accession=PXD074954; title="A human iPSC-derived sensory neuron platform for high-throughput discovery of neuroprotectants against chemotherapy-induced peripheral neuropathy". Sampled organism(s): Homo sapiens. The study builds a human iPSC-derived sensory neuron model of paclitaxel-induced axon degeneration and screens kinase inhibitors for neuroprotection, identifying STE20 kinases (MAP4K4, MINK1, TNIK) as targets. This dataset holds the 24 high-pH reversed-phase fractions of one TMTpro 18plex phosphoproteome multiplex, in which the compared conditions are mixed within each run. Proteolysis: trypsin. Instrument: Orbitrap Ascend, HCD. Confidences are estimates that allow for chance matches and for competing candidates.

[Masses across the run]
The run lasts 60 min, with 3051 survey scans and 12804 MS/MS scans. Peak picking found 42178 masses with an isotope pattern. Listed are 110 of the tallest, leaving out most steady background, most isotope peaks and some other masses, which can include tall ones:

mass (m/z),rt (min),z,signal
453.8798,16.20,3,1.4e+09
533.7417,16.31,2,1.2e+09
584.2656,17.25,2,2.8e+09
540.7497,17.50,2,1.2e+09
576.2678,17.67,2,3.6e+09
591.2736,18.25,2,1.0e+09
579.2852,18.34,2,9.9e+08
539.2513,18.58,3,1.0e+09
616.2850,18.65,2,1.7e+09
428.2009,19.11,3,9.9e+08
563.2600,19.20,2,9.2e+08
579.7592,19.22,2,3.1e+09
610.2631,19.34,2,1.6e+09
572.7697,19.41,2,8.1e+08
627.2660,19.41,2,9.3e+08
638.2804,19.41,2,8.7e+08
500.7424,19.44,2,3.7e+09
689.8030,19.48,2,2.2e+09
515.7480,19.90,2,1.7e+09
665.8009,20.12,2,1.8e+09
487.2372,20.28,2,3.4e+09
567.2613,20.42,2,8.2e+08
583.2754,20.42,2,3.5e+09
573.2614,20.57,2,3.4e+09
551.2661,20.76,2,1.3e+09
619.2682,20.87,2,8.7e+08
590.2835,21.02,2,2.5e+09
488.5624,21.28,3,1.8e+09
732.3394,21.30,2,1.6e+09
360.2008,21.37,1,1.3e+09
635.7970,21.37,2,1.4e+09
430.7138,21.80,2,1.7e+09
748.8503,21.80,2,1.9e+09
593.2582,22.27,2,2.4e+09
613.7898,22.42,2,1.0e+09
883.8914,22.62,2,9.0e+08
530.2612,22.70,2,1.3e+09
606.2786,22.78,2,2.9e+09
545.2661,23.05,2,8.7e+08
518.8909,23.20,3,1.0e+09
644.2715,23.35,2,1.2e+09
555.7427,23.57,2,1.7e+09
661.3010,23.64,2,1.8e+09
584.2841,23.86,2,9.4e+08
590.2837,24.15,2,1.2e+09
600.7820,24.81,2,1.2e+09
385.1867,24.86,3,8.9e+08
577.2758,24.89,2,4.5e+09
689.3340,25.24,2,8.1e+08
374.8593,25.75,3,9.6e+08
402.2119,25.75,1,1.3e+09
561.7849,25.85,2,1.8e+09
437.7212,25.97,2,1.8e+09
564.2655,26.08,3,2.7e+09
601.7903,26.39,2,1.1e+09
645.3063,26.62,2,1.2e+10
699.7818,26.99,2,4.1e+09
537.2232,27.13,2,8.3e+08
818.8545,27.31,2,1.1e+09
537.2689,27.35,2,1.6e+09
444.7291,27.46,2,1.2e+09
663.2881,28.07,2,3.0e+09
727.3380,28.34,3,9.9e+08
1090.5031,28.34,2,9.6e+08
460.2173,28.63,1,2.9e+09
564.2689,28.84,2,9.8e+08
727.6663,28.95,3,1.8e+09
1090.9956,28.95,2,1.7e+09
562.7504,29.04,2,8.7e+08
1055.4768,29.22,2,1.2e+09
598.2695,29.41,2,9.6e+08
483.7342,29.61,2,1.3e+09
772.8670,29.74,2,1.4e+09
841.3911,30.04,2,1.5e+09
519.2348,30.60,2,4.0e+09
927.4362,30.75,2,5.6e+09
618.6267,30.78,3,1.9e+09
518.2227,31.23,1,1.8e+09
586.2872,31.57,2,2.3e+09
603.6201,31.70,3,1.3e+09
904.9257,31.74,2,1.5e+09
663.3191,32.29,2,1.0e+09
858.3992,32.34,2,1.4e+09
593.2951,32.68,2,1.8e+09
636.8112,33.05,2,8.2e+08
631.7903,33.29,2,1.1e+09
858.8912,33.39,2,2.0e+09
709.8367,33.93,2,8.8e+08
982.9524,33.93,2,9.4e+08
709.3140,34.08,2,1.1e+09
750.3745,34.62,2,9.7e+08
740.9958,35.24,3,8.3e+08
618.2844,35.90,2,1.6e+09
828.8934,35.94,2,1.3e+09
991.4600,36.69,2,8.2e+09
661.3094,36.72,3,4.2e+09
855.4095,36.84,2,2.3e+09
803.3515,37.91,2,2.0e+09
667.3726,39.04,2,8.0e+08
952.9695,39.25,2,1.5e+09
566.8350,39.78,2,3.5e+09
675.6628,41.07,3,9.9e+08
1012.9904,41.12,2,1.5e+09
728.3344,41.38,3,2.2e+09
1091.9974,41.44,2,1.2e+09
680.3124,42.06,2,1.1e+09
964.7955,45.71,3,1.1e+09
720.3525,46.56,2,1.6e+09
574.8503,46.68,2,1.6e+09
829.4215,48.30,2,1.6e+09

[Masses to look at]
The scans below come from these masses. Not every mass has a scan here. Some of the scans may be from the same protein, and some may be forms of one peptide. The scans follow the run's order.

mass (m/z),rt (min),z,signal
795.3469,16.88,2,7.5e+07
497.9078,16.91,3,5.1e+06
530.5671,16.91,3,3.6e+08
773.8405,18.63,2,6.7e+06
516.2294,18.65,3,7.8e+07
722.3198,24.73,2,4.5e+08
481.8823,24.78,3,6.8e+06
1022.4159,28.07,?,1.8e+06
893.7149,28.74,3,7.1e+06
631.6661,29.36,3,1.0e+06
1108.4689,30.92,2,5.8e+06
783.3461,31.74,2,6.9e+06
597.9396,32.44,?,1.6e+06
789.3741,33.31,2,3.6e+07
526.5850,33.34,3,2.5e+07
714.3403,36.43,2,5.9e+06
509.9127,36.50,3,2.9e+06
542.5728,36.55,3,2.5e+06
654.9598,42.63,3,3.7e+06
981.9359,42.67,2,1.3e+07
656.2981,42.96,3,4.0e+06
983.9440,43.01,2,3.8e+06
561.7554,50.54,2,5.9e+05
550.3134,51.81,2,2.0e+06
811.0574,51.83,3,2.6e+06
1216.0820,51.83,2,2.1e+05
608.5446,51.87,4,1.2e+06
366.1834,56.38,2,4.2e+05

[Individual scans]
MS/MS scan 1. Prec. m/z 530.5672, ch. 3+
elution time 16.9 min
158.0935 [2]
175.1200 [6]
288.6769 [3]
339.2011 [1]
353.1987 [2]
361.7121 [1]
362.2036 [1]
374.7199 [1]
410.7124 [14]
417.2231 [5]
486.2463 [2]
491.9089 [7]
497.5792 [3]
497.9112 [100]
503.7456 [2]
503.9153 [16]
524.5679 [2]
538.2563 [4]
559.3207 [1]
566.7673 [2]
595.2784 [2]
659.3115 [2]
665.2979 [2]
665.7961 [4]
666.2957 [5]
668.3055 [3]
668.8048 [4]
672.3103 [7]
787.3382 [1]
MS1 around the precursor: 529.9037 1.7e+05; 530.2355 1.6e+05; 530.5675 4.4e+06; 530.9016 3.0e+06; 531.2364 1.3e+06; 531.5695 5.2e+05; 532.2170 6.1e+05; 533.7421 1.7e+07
Peak labels: y1 175.12, y4 417.22, b2^2 288.68, b3^2 353.20, b4^2 410.71, b6^2 503.75, y1-NH3 158.09, y5-H3PO4 486.25, y7-H3PO4 672.31, y8-H3PO4 787.34, b2-NH3 559.32, b7-H3PO4^2 538.26, b8-H3PO4^2 566.77, b9-H3PO4^2 595.28, b10-H3PO4^2 659.31, prec-H3PO4^3 497.91, prec-H2O^3 524.57
Peptide call: (+304.21)-RDEDGES(+79.97)GGQR
Certainty: very strong
Other contenders: none close

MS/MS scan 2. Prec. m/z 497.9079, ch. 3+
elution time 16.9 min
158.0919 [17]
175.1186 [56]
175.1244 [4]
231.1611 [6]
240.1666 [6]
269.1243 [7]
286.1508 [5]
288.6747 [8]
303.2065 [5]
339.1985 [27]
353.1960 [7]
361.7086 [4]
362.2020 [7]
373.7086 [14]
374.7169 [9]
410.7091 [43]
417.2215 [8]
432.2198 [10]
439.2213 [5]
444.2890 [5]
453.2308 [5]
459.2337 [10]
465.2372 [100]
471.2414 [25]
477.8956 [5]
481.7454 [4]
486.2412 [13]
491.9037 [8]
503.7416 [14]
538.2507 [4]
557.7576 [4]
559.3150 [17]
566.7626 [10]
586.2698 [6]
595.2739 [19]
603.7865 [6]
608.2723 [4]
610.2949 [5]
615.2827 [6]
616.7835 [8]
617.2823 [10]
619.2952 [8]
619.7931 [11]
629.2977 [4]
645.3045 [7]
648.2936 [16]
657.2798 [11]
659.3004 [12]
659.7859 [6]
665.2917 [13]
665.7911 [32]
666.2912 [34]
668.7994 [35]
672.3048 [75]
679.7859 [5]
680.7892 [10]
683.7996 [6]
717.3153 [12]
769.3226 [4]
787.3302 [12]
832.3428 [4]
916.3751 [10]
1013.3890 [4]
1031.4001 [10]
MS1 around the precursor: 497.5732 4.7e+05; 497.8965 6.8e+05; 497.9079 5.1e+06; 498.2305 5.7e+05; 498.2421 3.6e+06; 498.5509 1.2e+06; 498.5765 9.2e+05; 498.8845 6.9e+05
Compared with scan 1, the neutral mass is about 97.98 Da lighter. The peaks in common include scan 1's b2^2, b3^2, b4^2, b6^2, y1 and y4.
Peak labels: y1 175.12, y4 417.22, y5 486.24, y6 615.28, y7 672.30, y8 787.33, y9 916.38, y10 1031.40, b1^2 231.16, b2^2 288.67, b3^2 353.20, b4^2 410.71, b5^2 439.22, b6^2 503.74, b7^2 538.25, b8^2 566.76, b9^2 595.27, b10^2 659.30, y1-NH3 158.09, y2-NH3 286.15, y8-H2O 769.32, y10-H2O 1013.39, b2-NH3 559.32, b8-H2O^2 557.76, b9-H2O^2 586.27, prec-H2O^3 491.90
Peptide call: (+304.21)-RDEDGES(-18.01)GGQR
Certainty: strong
Other contenders: none close

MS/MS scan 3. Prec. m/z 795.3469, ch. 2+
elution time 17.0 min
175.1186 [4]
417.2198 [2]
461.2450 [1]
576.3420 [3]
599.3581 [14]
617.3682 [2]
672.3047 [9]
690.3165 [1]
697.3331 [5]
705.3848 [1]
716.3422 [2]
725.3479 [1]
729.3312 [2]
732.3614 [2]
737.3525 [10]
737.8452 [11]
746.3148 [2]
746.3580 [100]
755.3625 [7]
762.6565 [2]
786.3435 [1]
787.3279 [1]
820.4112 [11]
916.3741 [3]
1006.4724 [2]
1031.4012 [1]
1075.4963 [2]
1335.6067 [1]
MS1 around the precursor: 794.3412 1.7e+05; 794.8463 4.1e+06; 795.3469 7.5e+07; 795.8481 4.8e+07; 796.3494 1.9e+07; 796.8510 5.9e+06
Peak labels: y1 175.12, y4 417.22, b2 576.34, b3 705.38, b4 820.41, b6 1006.47, y7-H3PO4 672.30, y8-H3PO4 787.33, y9-H3PO4 916.37, y10-H3PO4 1031.40, b7-H3PO4 1075.50, prec-H3PO4^2 746.36, prec-H2O^2 786.34
Peptide call: (+304.21)-RDEDGES(+79.97)GGQR
Certainty: very strong
Other contenders: none close

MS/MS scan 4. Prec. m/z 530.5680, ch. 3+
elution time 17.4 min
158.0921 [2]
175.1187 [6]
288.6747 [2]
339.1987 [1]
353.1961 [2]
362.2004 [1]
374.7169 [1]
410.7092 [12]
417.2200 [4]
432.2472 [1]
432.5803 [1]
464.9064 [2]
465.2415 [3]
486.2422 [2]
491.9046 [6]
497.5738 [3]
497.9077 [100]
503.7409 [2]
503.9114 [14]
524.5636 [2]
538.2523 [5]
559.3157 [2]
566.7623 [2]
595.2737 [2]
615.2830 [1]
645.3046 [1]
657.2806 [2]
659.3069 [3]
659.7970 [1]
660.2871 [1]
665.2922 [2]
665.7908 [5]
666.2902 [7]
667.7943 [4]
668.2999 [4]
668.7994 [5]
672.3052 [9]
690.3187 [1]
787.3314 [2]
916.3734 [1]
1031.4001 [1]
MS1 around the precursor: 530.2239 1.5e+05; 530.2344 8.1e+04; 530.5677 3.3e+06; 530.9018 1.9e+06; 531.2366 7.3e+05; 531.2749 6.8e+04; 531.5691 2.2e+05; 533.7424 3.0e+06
The same precursor as scan 1. Recurring here: that scan's b2^2, b3^2, b4^2, b6^2, y1 and y4.
Peak labels: y1 175.12, y4 417.22, b2^2 288.67, b3^2 353.20, b4^2 410.71, b6^2 503.74, y1-NH3 158.09, y5-H3PO4 486.24, y6-H3PO4 615.28, y7-H3PO4 672.31, y8-H3PO4 787.33, y9-H3PO4 916.37, y10-H3PO4 1031.40, b2-NH3 559.32, b7-H3PO4^2 538.25, b8-H3PO4^2 566.76, b9-H3PO4^2 595.27, b10-H3PO4^2 659.31, prec-H3PO4^3 497.91, prec-H2O^3 524.56
Peptide call: (+304.21)-RDEDGES(+79.97)GGQR
Certainty: very strong
Other contenders: none close

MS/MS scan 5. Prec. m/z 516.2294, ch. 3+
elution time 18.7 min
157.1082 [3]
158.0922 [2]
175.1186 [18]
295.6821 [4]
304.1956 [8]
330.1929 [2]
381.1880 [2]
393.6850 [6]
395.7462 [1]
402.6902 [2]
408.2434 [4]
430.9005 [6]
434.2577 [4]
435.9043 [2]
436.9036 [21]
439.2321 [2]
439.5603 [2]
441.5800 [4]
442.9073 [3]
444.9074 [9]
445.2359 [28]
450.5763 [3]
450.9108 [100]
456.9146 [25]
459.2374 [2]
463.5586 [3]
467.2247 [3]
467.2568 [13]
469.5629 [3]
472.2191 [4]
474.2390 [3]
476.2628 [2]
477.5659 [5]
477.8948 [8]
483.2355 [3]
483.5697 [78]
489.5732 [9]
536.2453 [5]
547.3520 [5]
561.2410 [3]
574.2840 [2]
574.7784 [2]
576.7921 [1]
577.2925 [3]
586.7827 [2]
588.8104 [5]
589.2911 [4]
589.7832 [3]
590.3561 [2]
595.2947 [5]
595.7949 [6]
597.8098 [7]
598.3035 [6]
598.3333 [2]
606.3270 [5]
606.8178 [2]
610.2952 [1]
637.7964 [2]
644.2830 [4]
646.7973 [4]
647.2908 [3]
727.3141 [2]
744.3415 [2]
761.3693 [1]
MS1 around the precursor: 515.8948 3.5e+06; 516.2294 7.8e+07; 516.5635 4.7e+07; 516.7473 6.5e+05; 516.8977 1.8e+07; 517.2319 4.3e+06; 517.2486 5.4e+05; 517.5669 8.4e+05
Peak labels: y1 175.12, y3 467.22, b1 434.26, b2 590.36, b2^2 295.68, y1-H2O 157.11, y1-NH3 158.09, y4-H3PO4 536.25, b3-H3PO4^2 330.19, b4-H3PO4^2 408.24, b7-H3PO4^2 637.80, prec-H3PO4^3 483.57
Peptide call: (+304.21)-ERS(+79.97)RS(+79.97)YER
Certainty: very strong
Other contenders: none close

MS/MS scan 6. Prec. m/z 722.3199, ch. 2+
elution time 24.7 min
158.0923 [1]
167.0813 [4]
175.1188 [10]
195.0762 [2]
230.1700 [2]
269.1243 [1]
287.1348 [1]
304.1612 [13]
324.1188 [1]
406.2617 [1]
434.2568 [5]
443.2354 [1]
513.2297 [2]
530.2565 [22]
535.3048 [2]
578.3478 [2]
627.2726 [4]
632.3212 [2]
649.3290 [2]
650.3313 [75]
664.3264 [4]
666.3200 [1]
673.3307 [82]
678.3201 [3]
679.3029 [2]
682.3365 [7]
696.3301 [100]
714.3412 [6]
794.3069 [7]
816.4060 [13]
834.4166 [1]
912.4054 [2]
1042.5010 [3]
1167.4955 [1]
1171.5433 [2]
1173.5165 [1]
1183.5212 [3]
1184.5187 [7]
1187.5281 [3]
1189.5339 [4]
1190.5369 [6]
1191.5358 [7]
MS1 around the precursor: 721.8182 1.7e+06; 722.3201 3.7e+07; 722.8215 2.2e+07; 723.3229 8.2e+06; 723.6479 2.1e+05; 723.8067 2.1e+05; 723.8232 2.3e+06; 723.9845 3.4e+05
Peak labels: y1 175.12, y2 304.16, y4 530.26, y6 794.31, b1 434.26, b2 535.30, b3 650.33, y1-NH3 158.09, y2-NH3 287.13, y4-NH3 513.23, y6-H3PO4 696.33, y8-H3PO4 912.41, b3-H2O 632.32, b5-H3PO4 816.41, b7-H3PO4 1042.50, b8-H3PO4 1171.54, a1 406.26, prec-H3PO4^2 673.33
Peptide call: (+304.21)-ETDPS(+79.97)PEER
Certainty: very strong
Other contenders: none close

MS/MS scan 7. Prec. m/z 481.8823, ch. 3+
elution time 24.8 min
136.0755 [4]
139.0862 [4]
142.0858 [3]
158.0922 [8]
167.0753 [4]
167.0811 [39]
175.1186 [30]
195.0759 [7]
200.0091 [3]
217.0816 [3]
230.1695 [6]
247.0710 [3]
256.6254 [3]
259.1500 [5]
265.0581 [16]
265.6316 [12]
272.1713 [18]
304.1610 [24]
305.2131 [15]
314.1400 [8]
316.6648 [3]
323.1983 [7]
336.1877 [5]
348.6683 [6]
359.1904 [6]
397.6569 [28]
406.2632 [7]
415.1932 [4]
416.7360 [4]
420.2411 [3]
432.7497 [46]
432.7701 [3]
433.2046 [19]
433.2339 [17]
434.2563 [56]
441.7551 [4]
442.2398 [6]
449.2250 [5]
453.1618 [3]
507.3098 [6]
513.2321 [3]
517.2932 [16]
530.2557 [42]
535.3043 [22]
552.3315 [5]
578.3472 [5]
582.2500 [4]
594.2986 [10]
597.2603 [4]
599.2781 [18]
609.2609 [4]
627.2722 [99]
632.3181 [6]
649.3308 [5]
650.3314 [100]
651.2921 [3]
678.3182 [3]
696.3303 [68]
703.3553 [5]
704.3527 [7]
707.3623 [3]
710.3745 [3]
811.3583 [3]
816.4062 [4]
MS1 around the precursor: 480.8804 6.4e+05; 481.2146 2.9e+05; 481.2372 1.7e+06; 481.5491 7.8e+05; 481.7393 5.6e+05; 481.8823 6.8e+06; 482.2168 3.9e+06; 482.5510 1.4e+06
The same neutral mass as scan 6, at another charge and at about the same time. The peaks in common include scan 6's b1, b2, b3, y1, y2 and y4.
Peak labels: y1 175.12, y2 304.16, y3 433.20, y4 530.26, y4^2 265.63, y6^2 397.66, b1 434.26, b2 535.30, b3 650.33, y1-NH3 158.09, y3-H2O 415.19, y4-NH3 513.23, y4-H2O^2 256.63, y5-H3PO4 599.28, y6-H3PO4 696.33, y6-H3PO4^2 348.67, y7-H3PO4 811.36, b2-H2O 517.29, b3-H2O 632.32, b5-H3PO4 816.41, a1 406.26, a2 507.31, prec-H3PO4^3 449.23, TD internal 217.08, PS(+79.97) internal 265.06, cleaved tag 305.21
Peptide call: (+304.21)-ETDPS(+79.97)PEER
Certainty: very strong
Other contenders: none close

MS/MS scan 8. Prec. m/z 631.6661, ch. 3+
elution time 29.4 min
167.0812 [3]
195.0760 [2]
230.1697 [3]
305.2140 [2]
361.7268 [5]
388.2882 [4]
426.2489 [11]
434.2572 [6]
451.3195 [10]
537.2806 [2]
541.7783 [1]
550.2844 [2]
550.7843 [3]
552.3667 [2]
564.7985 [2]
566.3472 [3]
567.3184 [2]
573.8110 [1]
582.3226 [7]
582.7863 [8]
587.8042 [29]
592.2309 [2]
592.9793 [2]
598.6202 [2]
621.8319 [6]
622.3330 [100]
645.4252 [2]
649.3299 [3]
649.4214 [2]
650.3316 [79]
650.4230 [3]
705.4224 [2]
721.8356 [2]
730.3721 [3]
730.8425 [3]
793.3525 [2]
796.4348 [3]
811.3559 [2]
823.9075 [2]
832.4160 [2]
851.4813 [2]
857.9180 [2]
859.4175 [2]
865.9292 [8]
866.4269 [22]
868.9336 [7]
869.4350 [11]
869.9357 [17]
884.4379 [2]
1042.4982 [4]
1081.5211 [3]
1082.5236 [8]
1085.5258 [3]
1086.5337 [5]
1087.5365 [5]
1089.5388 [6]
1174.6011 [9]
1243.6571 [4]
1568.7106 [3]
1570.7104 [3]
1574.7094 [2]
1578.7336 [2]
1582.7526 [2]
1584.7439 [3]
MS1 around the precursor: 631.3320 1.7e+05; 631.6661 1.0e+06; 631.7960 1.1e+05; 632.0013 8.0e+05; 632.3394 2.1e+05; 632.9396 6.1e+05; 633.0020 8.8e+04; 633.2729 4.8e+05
Against scan 6, this peptide measures about 449.35 Da heavier. Shared peaks include that scan's b1 and b3. Moved by the same mass: that scan's y6 to 1243.66 (y8 here).
Peak labels: y1 451.32, y2 566.35, y3^2 361.73, y4 851.48, y4^2 426.25, y7^2 573.81, y8 1243.66, y8^2 622.33, y10^2 730.37, b1 434.26, b3 650.33, b7 1042.50, b10^2 721.84, y3-NH3 705.42, y7-H2O^2 564.80, PS(-18.01) internal 167.08, cleaved tag 305.21
Peptide call: (+304.21)-ETDPS(-18.01)PEERDK(+304.21)
Certainty: strong
Other contenders: none close

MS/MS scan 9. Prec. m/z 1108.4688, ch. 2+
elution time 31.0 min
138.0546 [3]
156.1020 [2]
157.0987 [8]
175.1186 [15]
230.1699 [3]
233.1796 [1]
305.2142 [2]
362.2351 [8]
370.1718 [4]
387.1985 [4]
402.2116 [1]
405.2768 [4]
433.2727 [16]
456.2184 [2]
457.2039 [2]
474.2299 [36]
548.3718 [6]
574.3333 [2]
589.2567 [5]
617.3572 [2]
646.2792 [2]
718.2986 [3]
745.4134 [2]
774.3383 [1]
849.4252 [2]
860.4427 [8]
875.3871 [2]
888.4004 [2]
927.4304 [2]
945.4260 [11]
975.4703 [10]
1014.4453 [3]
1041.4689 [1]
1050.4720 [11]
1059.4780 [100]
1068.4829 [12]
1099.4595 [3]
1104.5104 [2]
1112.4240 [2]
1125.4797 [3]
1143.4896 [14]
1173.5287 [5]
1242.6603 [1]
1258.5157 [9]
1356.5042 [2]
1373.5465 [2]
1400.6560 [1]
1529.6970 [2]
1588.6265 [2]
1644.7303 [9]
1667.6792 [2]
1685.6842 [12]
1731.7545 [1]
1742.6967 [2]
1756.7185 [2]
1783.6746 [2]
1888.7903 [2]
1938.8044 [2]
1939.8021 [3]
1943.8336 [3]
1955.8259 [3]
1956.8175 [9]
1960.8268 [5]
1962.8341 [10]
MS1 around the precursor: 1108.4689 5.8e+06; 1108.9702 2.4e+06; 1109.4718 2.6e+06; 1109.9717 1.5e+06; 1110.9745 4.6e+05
Peak labels: y1 175.12, y3 387.20, y4 474.23, y5 589.26, y6 718.30, y8 888.40, y9 945.43, y10 1112.42, y12 1356.50, y16 1783.67, b1 362.24, b2 433.27, b4 617.36, b5 745.41, b6 860.44, b7 975.47, b8 1104.51, b14 1742.70, y3-NH3 370.17, y4-H2O 456.22, y4-NH3 457.20, y10-H3PO4 1014.45, y11-H3PO4 1143.49, y12-H3PO4 1258.52, y13-H3PO4 1373.55, y15-H3PO4 1588.63, y16-H3PO4 1685.68, y17-H3PO4 1756.72, b9-H3PO4 1173.53, b12-H3PO4 1400.66, b13-H3PO4 1529.70, b14-H3PO4 1644.73, b15-H3PO4 1731.75, b17-H3PO4 1943.83, a2 405.28, prec-H3PO4^2 1059.48, prec-H2O^2 1099.46, cleaved tag 305.21
Peptide call: (+304.21)-GAPSQDDES(+79.97)GGIEDSPDR
Certainty: very strong
Other contenders: none close

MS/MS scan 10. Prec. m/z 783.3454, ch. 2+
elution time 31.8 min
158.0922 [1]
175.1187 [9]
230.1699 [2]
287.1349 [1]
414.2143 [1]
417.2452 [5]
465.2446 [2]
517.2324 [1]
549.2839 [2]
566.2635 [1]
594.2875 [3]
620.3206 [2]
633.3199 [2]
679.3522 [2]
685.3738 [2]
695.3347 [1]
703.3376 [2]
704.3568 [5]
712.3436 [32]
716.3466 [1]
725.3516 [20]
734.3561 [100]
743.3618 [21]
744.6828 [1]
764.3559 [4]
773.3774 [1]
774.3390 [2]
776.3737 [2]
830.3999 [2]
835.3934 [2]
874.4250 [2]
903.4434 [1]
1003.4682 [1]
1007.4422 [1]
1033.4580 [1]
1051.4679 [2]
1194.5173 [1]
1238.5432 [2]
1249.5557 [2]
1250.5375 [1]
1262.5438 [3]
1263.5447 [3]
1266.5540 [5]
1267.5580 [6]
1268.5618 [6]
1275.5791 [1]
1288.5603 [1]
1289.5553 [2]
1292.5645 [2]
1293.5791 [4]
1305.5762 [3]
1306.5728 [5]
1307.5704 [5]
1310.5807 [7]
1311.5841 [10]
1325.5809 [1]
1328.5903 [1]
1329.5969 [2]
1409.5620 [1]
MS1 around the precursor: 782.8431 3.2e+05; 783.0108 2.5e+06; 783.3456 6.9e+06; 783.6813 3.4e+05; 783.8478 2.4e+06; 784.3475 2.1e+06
Peak labels: y1 175.12, y3 417.25, y5 633.32, y6 704.36, b1 465.24, b2 594.29, b3 695.33, y1-NH3 158.09, y2-NH3 287.13, y7-H3PO4 773.38, y8-H3PO4 874.43, y9-H3PO4 1003.47, b4-H3PO4 764.36, b5-H3PO4 835.39, b7-H3PO4 1051.47, prec-H3PO4^2 734.36, prec-H2O^2 774.34
Peptide call: (+304.21)-C(+57.02)ETS(+79.97)ASELER
Certainty: very strong
Other contenders: none close

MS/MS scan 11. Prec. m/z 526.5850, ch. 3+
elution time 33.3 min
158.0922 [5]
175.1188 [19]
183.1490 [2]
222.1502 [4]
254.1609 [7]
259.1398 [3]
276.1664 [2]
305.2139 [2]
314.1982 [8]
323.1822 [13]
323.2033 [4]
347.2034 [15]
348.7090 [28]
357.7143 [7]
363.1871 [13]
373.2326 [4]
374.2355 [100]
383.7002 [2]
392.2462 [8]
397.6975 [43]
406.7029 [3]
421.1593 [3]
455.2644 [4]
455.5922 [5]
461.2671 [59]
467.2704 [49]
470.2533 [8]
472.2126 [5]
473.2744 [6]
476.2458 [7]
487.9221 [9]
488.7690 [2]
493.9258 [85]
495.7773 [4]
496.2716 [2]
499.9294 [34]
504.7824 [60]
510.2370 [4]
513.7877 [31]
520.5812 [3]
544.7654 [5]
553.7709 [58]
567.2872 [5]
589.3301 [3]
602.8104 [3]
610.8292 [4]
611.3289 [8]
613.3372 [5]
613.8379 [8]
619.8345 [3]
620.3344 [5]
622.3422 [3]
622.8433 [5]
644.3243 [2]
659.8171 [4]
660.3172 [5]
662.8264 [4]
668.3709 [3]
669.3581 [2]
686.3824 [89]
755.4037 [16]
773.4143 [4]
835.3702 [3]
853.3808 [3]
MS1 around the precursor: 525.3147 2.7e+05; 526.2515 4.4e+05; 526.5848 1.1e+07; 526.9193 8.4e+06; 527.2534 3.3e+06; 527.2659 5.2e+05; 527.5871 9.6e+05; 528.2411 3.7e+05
Peak labels: y1 175.12, y2 276.17, y3 347.20, y4 476.25, y5 589.33, y6 686.38, y7 853.38, y9^2 553.77, b1 472.21, b3^2 363.19, y1-NH3 158.09, y2-NH3 259.14, y6-H2O 668.37, y6-NH3 669.36, y7-H3PO4 755.40, y7-H2O 835.37, y9-H3PO4^2 504.78, y9-H2O^2 544.77, b3-H3PO4^2 314.20, b4-H3PO4^2 397.70, b7-H3PO4^2 567.29, b8-H3PO4^2 602.81, prec-H3PO4^3 493.93, prec-H2O^3 520.58, PR internal 254.16, PRS(+79.97) internal 421.16, cleaved tag 305.21
Peptide call: (+304.21)-S(+79.97)PRS(+79.97)PLEATR
Certainty: very strong
Other contenders: none close

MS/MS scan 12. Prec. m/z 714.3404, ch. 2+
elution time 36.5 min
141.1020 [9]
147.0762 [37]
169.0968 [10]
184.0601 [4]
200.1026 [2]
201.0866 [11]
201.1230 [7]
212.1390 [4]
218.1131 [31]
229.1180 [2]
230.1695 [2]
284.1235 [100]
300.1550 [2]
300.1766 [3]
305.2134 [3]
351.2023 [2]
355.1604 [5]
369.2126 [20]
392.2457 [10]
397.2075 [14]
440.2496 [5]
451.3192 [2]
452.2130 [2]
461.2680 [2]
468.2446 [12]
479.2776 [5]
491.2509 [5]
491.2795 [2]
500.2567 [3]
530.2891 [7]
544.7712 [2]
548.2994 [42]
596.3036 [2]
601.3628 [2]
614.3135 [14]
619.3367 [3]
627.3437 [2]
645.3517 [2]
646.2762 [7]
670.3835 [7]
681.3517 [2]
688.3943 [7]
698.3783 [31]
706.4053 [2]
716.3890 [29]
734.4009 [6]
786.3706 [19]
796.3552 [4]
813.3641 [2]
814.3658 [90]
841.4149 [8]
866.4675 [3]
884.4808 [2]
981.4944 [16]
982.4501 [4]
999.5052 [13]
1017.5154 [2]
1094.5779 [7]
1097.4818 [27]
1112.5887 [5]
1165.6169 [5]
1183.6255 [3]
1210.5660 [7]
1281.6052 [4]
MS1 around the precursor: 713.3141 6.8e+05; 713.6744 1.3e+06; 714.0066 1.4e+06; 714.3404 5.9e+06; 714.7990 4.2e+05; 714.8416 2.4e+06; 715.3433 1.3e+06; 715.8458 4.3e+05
Peak labels: y1 147.08, y2 218.11, y6 614.31, b1 392.25, b2 479.28, b3 646.28, b5 814.37, b7 982.45, b8 1097.48, b9 1210.57, b10 1281.61, y2-H2O 200.10, y2-NH3 201.09, y6-H2O 596.30, b2-H2O 461.27, b3-H3PO4 548.30, b4-H3PO4 645.35, b5-H3PO4 716.39, b5-H2O 796.36, b7-H3PO4 884.48, b8-H3PO4 999.51, b9-H3PO4 1112.59, b10-H3PO4 1183.63, a5 786.37, PA-CO internal 141.10, PA internal 169.10, DI-CO internal 201.12, DI internal 229.12, PAD internal 284.12, ADI internal 300.16, APAD internal 355.16, PADI internal 397.21, PAPAD internal 452.21, PADIA internal 468.24, cleaved tag 305.21
Peptide call: (+304.21)-SSS(+79.97)PAPADIAQ
Certainty: very strong
Other contenders: none close

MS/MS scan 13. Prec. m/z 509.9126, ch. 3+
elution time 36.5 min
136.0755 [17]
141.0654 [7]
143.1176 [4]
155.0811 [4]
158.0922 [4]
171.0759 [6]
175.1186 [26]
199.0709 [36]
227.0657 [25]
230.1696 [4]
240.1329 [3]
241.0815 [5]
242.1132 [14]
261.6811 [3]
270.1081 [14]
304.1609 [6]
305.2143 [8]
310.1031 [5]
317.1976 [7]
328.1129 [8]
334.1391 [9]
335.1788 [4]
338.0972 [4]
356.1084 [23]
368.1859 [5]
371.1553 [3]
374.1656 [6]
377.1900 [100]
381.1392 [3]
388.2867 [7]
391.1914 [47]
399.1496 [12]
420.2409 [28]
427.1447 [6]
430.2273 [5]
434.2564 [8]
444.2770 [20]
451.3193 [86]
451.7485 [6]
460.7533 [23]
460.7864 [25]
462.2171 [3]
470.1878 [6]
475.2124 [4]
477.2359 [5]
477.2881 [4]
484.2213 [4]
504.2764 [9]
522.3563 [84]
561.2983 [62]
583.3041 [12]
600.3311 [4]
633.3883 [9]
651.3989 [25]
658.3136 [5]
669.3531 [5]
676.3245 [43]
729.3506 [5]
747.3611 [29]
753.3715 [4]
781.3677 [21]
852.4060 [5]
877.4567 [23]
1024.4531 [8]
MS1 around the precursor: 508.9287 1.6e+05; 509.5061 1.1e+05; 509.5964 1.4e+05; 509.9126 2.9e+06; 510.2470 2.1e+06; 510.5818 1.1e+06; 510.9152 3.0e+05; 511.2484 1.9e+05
Peak labels: y1 175.12, y2 304.16, y3 391.19, y4 504.28, y5 561.30, y6 676.32, y7 747.36, b1 420.24, b2 583.30, b4 781.37, b5 852.41, b7 1024.45, y1-NH3 158.09, y3-NH3 374.17, y6-H2O 658.31, y7-H2O 729.35, a4 753.37, S(-18.01)EA internal 270.11, imm. Y 136.08, cleaved tag 305.21
Peptide call: (+304.21)-DYS(-18.01)EADGLSER
Certainty: strong
Other contenders: none close

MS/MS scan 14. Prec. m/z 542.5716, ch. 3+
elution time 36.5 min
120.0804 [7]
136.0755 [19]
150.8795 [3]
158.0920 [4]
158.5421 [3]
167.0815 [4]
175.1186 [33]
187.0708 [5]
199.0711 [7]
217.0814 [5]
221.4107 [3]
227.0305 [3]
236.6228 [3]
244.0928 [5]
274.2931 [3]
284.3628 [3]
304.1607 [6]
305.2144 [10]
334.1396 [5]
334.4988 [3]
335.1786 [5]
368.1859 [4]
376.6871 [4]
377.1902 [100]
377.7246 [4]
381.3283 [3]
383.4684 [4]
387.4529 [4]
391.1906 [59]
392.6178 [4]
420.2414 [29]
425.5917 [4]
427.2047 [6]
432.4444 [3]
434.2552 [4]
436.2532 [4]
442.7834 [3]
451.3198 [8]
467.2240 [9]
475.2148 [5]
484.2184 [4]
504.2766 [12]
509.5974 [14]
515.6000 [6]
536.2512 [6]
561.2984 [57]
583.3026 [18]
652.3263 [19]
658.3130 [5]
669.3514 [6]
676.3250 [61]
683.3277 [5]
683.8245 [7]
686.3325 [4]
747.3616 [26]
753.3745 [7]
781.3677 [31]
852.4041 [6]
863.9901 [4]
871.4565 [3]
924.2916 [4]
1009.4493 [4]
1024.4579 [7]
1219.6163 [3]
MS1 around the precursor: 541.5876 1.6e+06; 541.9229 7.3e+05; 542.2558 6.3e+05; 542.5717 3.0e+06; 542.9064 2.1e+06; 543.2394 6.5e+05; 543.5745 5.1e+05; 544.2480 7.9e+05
Compared with scan 13, the neutral mass is about 97.98 Da heavier. Recurring here: that scan's b2, y1, y2, y3, y4, y5, y6 and y7.
Peak labels: y1 175.12, y2 304.16, y3 391.19, y4 504.28, y5 561.30, y6 676.33, y7 747.36, b1 420.24, b2 583.30, y1-NH3 158.09, y6-H2O 658.31, b3-H3PO4 652.33, b4-H3PO4 781.37, b5-H3PO4 852.40, b7-H3PO4 1024.46, AD internal 187.07, SE-H2O internal 199.07, SE internal 217.08, ADG internal 244.09, imm. Y 136.08, cleaved tag 305.21
Peptide call: (+304.21)-DYS(+79.97)EADGLSER
Certainty: very strong
Other contenders: none close

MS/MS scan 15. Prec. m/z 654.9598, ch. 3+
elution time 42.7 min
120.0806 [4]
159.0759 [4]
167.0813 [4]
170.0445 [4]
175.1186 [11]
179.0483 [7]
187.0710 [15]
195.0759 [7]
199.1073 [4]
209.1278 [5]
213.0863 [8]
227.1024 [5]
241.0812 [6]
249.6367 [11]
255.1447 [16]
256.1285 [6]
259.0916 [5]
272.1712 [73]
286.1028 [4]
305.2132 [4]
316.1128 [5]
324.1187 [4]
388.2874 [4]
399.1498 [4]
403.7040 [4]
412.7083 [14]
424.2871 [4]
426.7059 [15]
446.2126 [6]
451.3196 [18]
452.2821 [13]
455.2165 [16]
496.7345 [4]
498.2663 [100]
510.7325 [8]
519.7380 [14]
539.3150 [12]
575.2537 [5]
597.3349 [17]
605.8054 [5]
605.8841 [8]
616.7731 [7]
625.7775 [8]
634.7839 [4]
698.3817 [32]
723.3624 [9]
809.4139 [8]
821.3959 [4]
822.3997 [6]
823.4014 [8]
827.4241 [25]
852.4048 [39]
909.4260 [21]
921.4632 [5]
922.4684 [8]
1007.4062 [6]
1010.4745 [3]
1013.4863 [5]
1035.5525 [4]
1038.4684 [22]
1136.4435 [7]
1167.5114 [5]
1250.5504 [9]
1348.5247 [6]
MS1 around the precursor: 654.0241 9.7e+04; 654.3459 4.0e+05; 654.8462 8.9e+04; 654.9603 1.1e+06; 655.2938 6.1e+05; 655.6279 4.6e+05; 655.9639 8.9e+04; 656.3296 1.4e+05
Peak labels: y1 175.12, y2 272.17, y4 498.27, y4^2 249.64, y5 597.33, y6 698.38, y7 827.42, y9 1013.49, b1 452.28, b2 539.32, b6 1007.41, b7 1136.44, y2-NH3 255.14, y7-H2O 809.41, b4-H3PO4 723.36, b5-H3PO4 852.40, b6-H3PO4 909.43, b7-H3PO4 1038.47, b8-H3PO4 1167.51, b9-H2O 1348.52, a1 424.29, EG-CO internal 159.08, EG internal 187.07, PE-CO internal 199.11, PE internal 227.10, EE-H2O internal 241.08, EE internal 259.09, EGE internal 316.11, imm. F 120.08, cleaved tag 305.21
Peptide call: (+304.21)-FSDS(+79.97)EGEETVPEPR
Certainty: very strong
Other contenders: none close

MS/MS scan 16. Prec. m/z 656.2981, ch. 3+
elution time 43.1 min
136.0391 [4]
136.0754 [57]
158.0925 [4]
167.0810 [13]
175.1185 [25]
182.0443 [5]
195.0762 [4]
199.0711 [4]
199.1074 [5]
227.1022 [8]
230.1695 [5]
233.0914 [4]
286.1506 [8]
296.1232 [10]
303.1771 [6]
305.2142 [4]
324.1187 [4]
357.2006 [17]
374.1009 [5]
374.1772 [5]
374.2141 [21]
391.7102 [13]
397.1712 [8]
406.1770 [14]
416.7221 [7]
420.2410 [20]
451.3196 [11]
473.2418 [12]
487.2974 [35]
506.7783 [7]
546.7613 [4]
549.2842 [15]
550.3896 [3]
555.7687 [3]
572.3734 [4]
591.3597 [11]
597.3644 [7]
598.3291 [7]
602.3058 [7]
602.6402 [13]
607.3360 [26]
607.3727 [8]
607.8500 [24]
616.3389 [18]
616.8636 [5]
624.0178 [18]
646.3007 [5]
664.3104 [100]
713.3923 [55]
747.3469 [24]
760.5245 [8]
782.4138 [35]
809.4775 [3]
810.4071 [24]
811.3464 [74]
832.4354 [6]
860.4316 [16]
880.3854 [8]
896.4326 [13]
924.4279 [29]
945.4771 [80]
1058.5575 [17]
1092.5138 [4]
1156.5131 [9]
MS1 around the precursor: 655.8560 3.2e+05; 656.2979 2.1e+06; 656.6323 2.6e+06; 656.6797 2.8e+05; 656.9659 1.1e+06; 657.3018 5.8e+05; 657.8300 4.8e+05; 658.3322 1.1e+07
Peak labels: y1 175.12, y2 303.18, y3 374.21, y4 487.30, y5 616.34, y6 713.39, y6^2 357.20, y7 880.39, b1 420.24, b2 549.28, b3 664.31, b4 811.35, b5 924.43, y1-NH3 158.09, y2-NH3 286.15, y5-H2O 598.33, y7-H3PO4 782.41, y7-H3PO4^2 391.71, y8-H3PO4 945.48, y8-H3PO4^2 473.24, y9-H3PO4 1058.56, b3-H2O 646.30, b4-CH4SO 747.35, b5-CH4SO 860.43, b7-H3PO4 1156.51, a5 896.43, PE-CO internal 199.11, PE internal 227.10, imm. Y 136.08, cleaved tag 305.21
Peptide call: (+304.21)-DEDM(+15.99)LYS(+79.97)PELAQR
Certainty: very strong
Other contenders: none close

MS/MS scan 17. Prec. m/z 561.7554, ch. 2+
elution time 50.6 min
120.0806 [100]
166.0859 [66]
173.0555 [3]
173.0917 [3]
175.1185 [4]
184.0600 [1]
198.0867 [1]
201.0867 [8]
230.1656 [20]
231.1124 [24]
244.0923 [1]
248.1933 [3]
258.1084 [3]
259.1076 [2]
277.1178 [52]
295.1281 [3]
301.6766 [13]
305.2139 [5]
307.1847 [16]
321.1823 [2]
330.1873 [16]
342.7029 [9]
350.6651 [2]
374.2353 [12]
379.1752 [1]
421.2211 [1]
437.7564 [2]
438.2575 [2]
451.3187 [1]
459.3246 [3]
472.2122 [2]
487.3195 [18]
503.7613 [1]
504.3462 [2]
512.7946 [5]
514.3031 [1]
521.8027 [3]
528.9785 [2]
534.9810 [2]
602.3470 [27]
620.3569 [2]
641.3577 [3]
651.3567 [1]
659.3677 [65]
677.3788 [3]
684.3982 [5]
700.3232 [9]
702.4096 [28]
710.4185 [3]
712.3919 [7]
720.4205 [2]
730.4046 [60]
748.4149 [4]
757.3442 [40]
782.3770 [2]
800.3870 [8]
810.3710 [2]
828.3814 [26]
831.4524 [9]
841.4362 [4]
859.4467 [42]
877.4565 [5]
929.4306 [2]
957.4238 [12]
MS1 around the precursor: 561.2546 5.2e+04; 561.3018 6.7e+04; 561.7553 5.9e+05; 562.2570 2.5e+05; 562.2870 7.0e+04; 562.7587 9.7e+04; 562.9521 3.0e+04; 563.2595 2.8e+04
Peak labels: y1 166.09, y2 295.13, b1 472.21, b3 700.32, b4 757.34, b5 828.38, b6 957.42, y2-H2O 277.12, b2-H3PO4 487.32, b3-H3PO4 602.35, b4-H3PO4 659.37, b5-H3PO4 730.40, b5-H2O 810.37, b6-H3PO4 859.45, a5 800.39, a6 929.43, DG internal 173.06, AE-CO internal 173.09, AE internal 201.09, DGA internal 244.09, GAE internal 258.11, imm. F 120.08, cleaved tag 305.21
Peptide call: (+304.21)-S(+79.97)LDGAEF
Certainty: very strong
Other contenders: none close

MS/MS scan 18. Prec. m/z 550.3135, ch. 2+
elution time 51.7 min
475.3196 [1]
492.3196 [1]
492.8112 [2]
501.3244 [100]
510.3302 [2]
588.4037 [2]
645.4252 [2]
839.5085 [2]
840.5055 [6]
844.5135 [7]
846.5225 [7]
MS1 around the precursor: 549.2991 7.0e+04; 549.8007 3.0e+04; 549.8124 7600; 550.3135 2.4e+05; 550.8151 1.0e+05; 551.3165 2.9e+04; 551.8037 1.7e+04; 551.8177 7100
Peak labels: b2 475.32, b3 588.40, b4 645.43, prec-H3PO4^2 501.32
Peptide call: (+304.21)-GILGLS(+79.97)R
Certainty: very strong
Other contenders: none close

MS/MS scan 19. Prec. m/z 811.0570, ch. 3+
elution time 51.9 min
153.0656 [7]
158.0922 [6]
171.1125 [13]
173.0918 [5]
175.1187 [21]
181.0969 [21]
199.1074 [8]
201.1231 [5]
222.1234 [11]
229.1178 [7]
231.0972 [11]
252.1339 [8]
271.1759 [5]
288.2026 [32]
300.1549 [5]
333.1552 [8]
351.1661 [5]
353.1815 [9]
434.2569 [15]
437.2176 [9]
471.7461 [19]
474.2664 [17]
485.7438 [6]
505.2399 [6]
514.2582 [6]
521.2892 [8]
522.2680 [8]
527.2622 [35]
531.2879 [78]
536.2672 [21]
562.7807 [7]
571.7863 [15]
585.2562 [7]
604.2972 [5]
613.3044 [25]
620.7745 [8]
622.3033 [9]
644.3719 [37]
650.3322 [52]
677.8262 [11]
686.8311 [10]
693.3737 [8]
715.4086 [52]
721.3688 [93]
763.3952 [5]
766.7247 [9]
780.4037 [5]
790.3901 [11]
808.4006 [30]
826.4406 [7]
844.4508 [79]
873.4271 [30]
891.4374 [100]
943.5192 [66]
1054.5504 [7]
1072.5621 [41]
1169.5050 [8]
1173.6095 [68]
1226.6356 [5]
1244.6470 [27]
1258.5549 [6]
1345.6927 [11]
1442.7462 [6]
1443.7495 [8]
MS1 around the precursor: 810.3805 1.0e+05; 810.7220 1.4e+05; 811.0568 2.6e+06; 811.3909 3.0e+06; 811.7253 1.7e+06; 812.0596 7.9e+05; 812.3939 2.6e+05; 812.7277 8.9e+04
Peak labels: y1 175.12, y2 288.20, y4 474.27, y5 531.29, y6 644.37, y7 715.41, y8 844.45, y9 943.52, y10 1072.56, y11 1173.61, y12 1244.65, y13 1345.69, y14 1442.75, b1 434.26, b2 521.29, b3 650.33, b4 721.37, b5 808.40, b9 1258.55, y1-NH3 158.09, y2-NH3 271.18, y5-NH3 514.26, y8-H2O 826.44, y10-H2O 1054.55, y12-H2O 1226.64, y15-H3PO4^2 763.40, b5-H2O 790.39, b6-H3PO4 891.44, b8-H2O 1169.51, a4 693.37, a5 780.40, LG internal 171.11, TA internal 173.09, PT-H2O internal 181.10, PT internal 199.11, EV-CO internal 201.12, EV internal 229.12, TE internal 231.10, VEA internal 300.15, y14 13C 1443.75
Peptide call: (+304.21)-ESEAST(+79.97)PTATEVEALGGELR
Certainty: very strong
Other contenders: none close

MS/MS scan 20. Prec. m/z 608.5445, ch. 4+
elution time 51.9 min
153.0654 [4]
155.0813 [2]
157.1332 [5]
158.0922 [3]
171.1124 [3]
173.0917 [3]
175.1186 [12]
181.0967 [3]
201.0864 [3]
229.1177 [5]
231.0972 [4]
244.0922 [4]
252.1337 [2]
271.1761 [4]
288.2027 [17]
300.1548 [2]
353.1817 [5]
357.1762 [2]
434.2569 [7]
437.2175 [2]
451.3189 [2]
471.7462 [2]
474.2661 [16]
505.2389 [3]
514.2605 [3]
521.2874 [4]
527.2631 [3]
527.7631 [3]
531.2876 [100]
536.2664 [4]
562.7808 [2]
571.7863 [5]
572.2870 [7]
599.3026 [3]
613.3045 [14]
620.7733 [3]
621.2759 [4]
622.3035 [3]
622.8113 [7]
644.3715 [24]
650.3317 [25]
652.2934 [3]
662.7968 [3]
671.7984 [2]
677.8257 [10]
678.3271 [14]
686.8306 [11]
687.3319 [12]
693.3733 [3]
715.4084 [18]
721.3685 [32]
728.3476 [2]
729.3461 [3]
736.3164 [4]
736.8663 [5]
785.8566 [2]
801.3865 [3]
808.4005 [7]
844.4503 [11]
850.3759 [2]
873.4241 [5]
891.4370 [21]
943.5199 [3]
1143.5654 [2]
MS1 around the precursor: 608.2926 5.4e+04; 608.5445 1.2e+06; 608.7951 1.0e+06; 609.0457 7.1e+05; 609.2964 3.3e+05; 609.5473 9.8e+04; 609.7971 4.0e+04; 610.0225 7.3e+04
Same neutral mass as scan 19, at another charge and at about the same time. Recurring here: that scan's y1, y2, y4, y5, y6, y7, y8 and y9.
Peak labels: y1 175.12, y2 288.20, y4 474.27, y5 531.29, y6 644.37, y7 715.41, y8 844.45, y9 943.52, b1 434.26, b2 521.29, b3 650.33, b4 721.37, b5 808.40, y1-NH3 158.09, y2-NH3 271.18, y5-NH3 514.26, a4 693.37, TA-H2O internal 155.08, LG internal 171.11, TA internal 173.09, EA internal 201.09, EV internal 229.12, TE internal 231.10, GGE internal 244.09, VEA internal 300.15, LGGE internal 357.18, PTATEV internal 599.30
Peptide call: (+304.21)-ESEAST(+79.97)PTATEVEALGGELR
Certainty: moderate
Other contenders: (+304.21)-ESEASTPTAT(+79.97)EVEALGGELR - very weak; (+304.21)-ESEASTPT(+79.97)ATEVEALGGELR - very weak
The site of the modification is ambiguous.

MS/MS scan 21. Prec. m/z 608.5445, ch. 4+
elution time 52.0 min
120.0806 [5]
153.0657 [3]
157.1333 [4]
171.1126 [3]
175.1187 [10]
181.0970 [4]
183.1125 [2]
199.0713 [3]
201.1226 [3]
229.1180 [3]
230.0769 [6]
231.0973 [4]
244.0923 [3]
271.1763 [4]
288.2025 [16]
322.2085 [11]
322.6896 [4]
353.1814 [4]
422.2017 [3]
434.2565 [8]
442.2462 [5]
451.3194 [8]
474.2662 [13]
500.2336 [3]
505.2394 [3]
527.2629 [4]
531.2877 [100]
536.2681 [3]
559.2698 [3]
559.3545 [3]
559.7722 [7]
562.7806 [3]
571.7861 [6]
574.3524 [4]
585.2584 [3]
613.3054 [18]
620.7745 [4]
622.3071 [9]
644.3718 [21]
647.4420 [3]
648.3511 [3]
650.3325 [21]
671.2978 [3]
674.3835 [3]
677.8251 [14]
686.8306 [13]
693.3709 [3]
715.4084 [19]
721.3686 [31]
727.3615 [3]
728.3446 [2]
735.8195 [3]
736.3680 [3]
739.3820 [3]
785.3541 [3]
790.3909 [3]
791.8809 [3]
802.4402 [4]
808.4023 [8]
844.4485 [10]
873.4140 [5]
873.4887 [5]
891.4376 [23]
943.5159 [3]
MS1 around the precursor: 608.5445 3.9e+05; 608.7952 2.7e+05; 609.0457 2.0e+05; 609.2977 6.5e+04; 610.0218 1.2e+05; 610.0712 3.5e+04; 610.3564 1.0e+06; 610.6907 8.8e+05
The same neutral mass as scan 19, at another charge and at about the same time. The peaks in common include scan 19's y1, y2, y4, y5, y6, y7, y8 and y9.
Peak labels: y1 175.12, y2 288.20, y4 474.27, y5 531.29, y6 644.37, y6^2 322.69, y7 715.41, y8 844.45, y9 943.52, y19^4 500.23, b1 434.26, b3 650.33, b4 721.37, b5 808.40, y2-NH3 271.18, b5-H2O 790.39, b6-H3PO4 891.44, a4 693.37, LG internal 171.11, EV-CO internal 201.12, EV internal 229.12, TE internal 231.10, GGE internal 244.09
Peptide call: (+304.21)-ESEAST(+79.97)PTATEVEALGGELR
Certainty: moderate
Other contenders: (+304.21)-ESEASTPTAT(+79.97)EVEALGGELR - very weak; (+304.21)-ESEASTPT(+79.97)ATEVEALGGELR - very weak
The site of the modification is ambiguous.

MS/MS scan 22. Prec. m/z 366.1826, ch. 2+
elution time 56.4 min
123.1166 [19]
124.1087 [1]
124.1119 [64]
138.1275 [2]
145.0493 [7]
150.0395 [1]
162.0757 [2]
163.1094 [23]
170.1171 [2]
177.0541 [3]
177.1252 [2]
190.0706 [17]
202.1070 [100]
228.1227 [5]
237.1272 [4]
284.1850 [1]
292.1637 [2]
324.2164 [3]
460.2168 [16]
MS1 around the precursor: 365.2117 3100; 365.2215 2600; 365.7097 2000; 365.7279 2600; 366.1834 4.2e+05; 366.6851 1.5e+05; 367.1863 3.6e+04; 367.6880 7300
Peak labels: -
Peptide call: no peptide assigned

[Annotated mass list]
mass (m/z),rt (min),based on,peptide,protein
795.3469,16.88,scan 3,(+304.21)-RDEDGES(+79.97)GGQR,EPB41L1
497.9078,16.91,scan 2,(+304.21)-RDEDGES(-18.01)GGQR,EPB41L1
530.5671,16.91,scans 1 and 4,(+304.21)-RDEDGES(+79.97)GGQR,EPB41L1
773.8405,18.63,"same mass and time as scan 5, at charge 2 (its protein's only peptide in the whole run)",(+304.21)-ERS(+79.97)RS(+79.97)YER,CCNL2 (rests on one peptide)
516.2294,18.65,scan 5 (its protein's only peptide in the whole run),(+304.21)-ERS(+79.97)RS(+79.97)YER,CCNL2 (rests on one peptide)
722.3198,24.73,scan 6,(+304.21)-ETDPS(+79.97)PEER,EPB41L1
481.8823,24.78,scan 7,(+304.21)-ETDPS(+79.97)PEER,EPB41L1
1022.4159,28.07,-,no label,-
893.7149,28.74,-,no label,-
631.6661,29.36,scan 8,(+304.21)-ETDPS(-18.01)PEERDK(+304.21),EPB41L1
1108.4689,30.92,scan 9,(+304.21)-GAPSQDDES(+79.97)GGIEDSPDR,EPB41L1
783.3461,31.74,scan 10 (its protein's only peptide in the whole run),(+304.21)-C(+57.02)ETS(+79.97)ASELER,SLC19A1 (rests on one peptide)
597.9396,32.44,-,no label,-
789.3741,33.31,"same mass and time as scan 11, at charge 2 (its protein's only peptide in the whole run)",(+304.21)-S(+79.97)PRS(+79.97)PLEATR,ZNF592 (rests on one peptide)
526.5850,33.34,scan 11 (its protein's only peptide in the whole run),(+304.21)-S(+79.97)PRS(+79.97)PLEATR,ZNF592 (rests on one peptide)
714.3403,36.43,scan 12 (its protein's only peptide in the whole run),(+304.21)-SSS(+79.97)PAPADIAQ,G3BP1 (rests on one peptide)
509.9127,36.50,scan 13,(+304.21)-DYS(-18.01)EADGLSER,EPB41L1
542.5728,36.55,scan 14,(+304.21)-DYS(+79.97)EADGLSER,EPB41L1
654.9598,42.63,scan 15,(+304.21)-FSDS(+79.97)EGEETVPEPR,CLN3
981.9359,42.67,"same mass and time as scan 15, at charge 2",(+304.21)-FSDS(+79.97)EGEETVPEPR,CLN3
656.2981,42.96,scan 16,(+304.21)-DEDM(+15.99)LYS(+79.97)PELAQR,WBP11
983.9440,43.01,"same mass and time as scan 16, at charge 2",(+304.21)-DEDM(+15.99)LYS(+79.97)PELAQR,WBP11
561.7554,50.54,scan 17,(+304.21)-S(+79.97)LDGAEF,EPB41L1
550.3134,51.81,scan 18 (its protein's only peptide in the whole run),(+304.21)-GILGLS(+79.97)R,ARHGEF40 (rests on one peptide)
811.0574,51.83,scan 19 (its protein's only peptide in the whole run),(+304.21)-ESEAST(+79.97)PTATEVEALGGELR,FRMD5 (rests on one peptide)
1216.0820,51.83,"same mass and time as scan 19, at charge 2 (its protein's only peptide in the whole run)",(+304.21)-ESEAST(+79.97)PTATEVEALGGELR,FRMD5 (rests on one peptide)
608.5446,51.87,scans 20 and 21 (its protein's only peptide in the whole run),(+304.21)-ESEAST(+79.97)PTATEVEALGGELR (site uncertain),FRMD5 (rests on one peptide)
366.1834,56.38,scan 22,no label,-

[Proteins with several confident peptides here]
- Scans 1, 2, 3, 4, 6, 7, 8, 9, 13, 14 and 17: 6 peptides of Band 4.1-like protein 1 (EPB41L1, Q9H4G0). These scans cover residues 67-77, 430-436, 455-465, 664-681 and 866-876 of its 881 residues.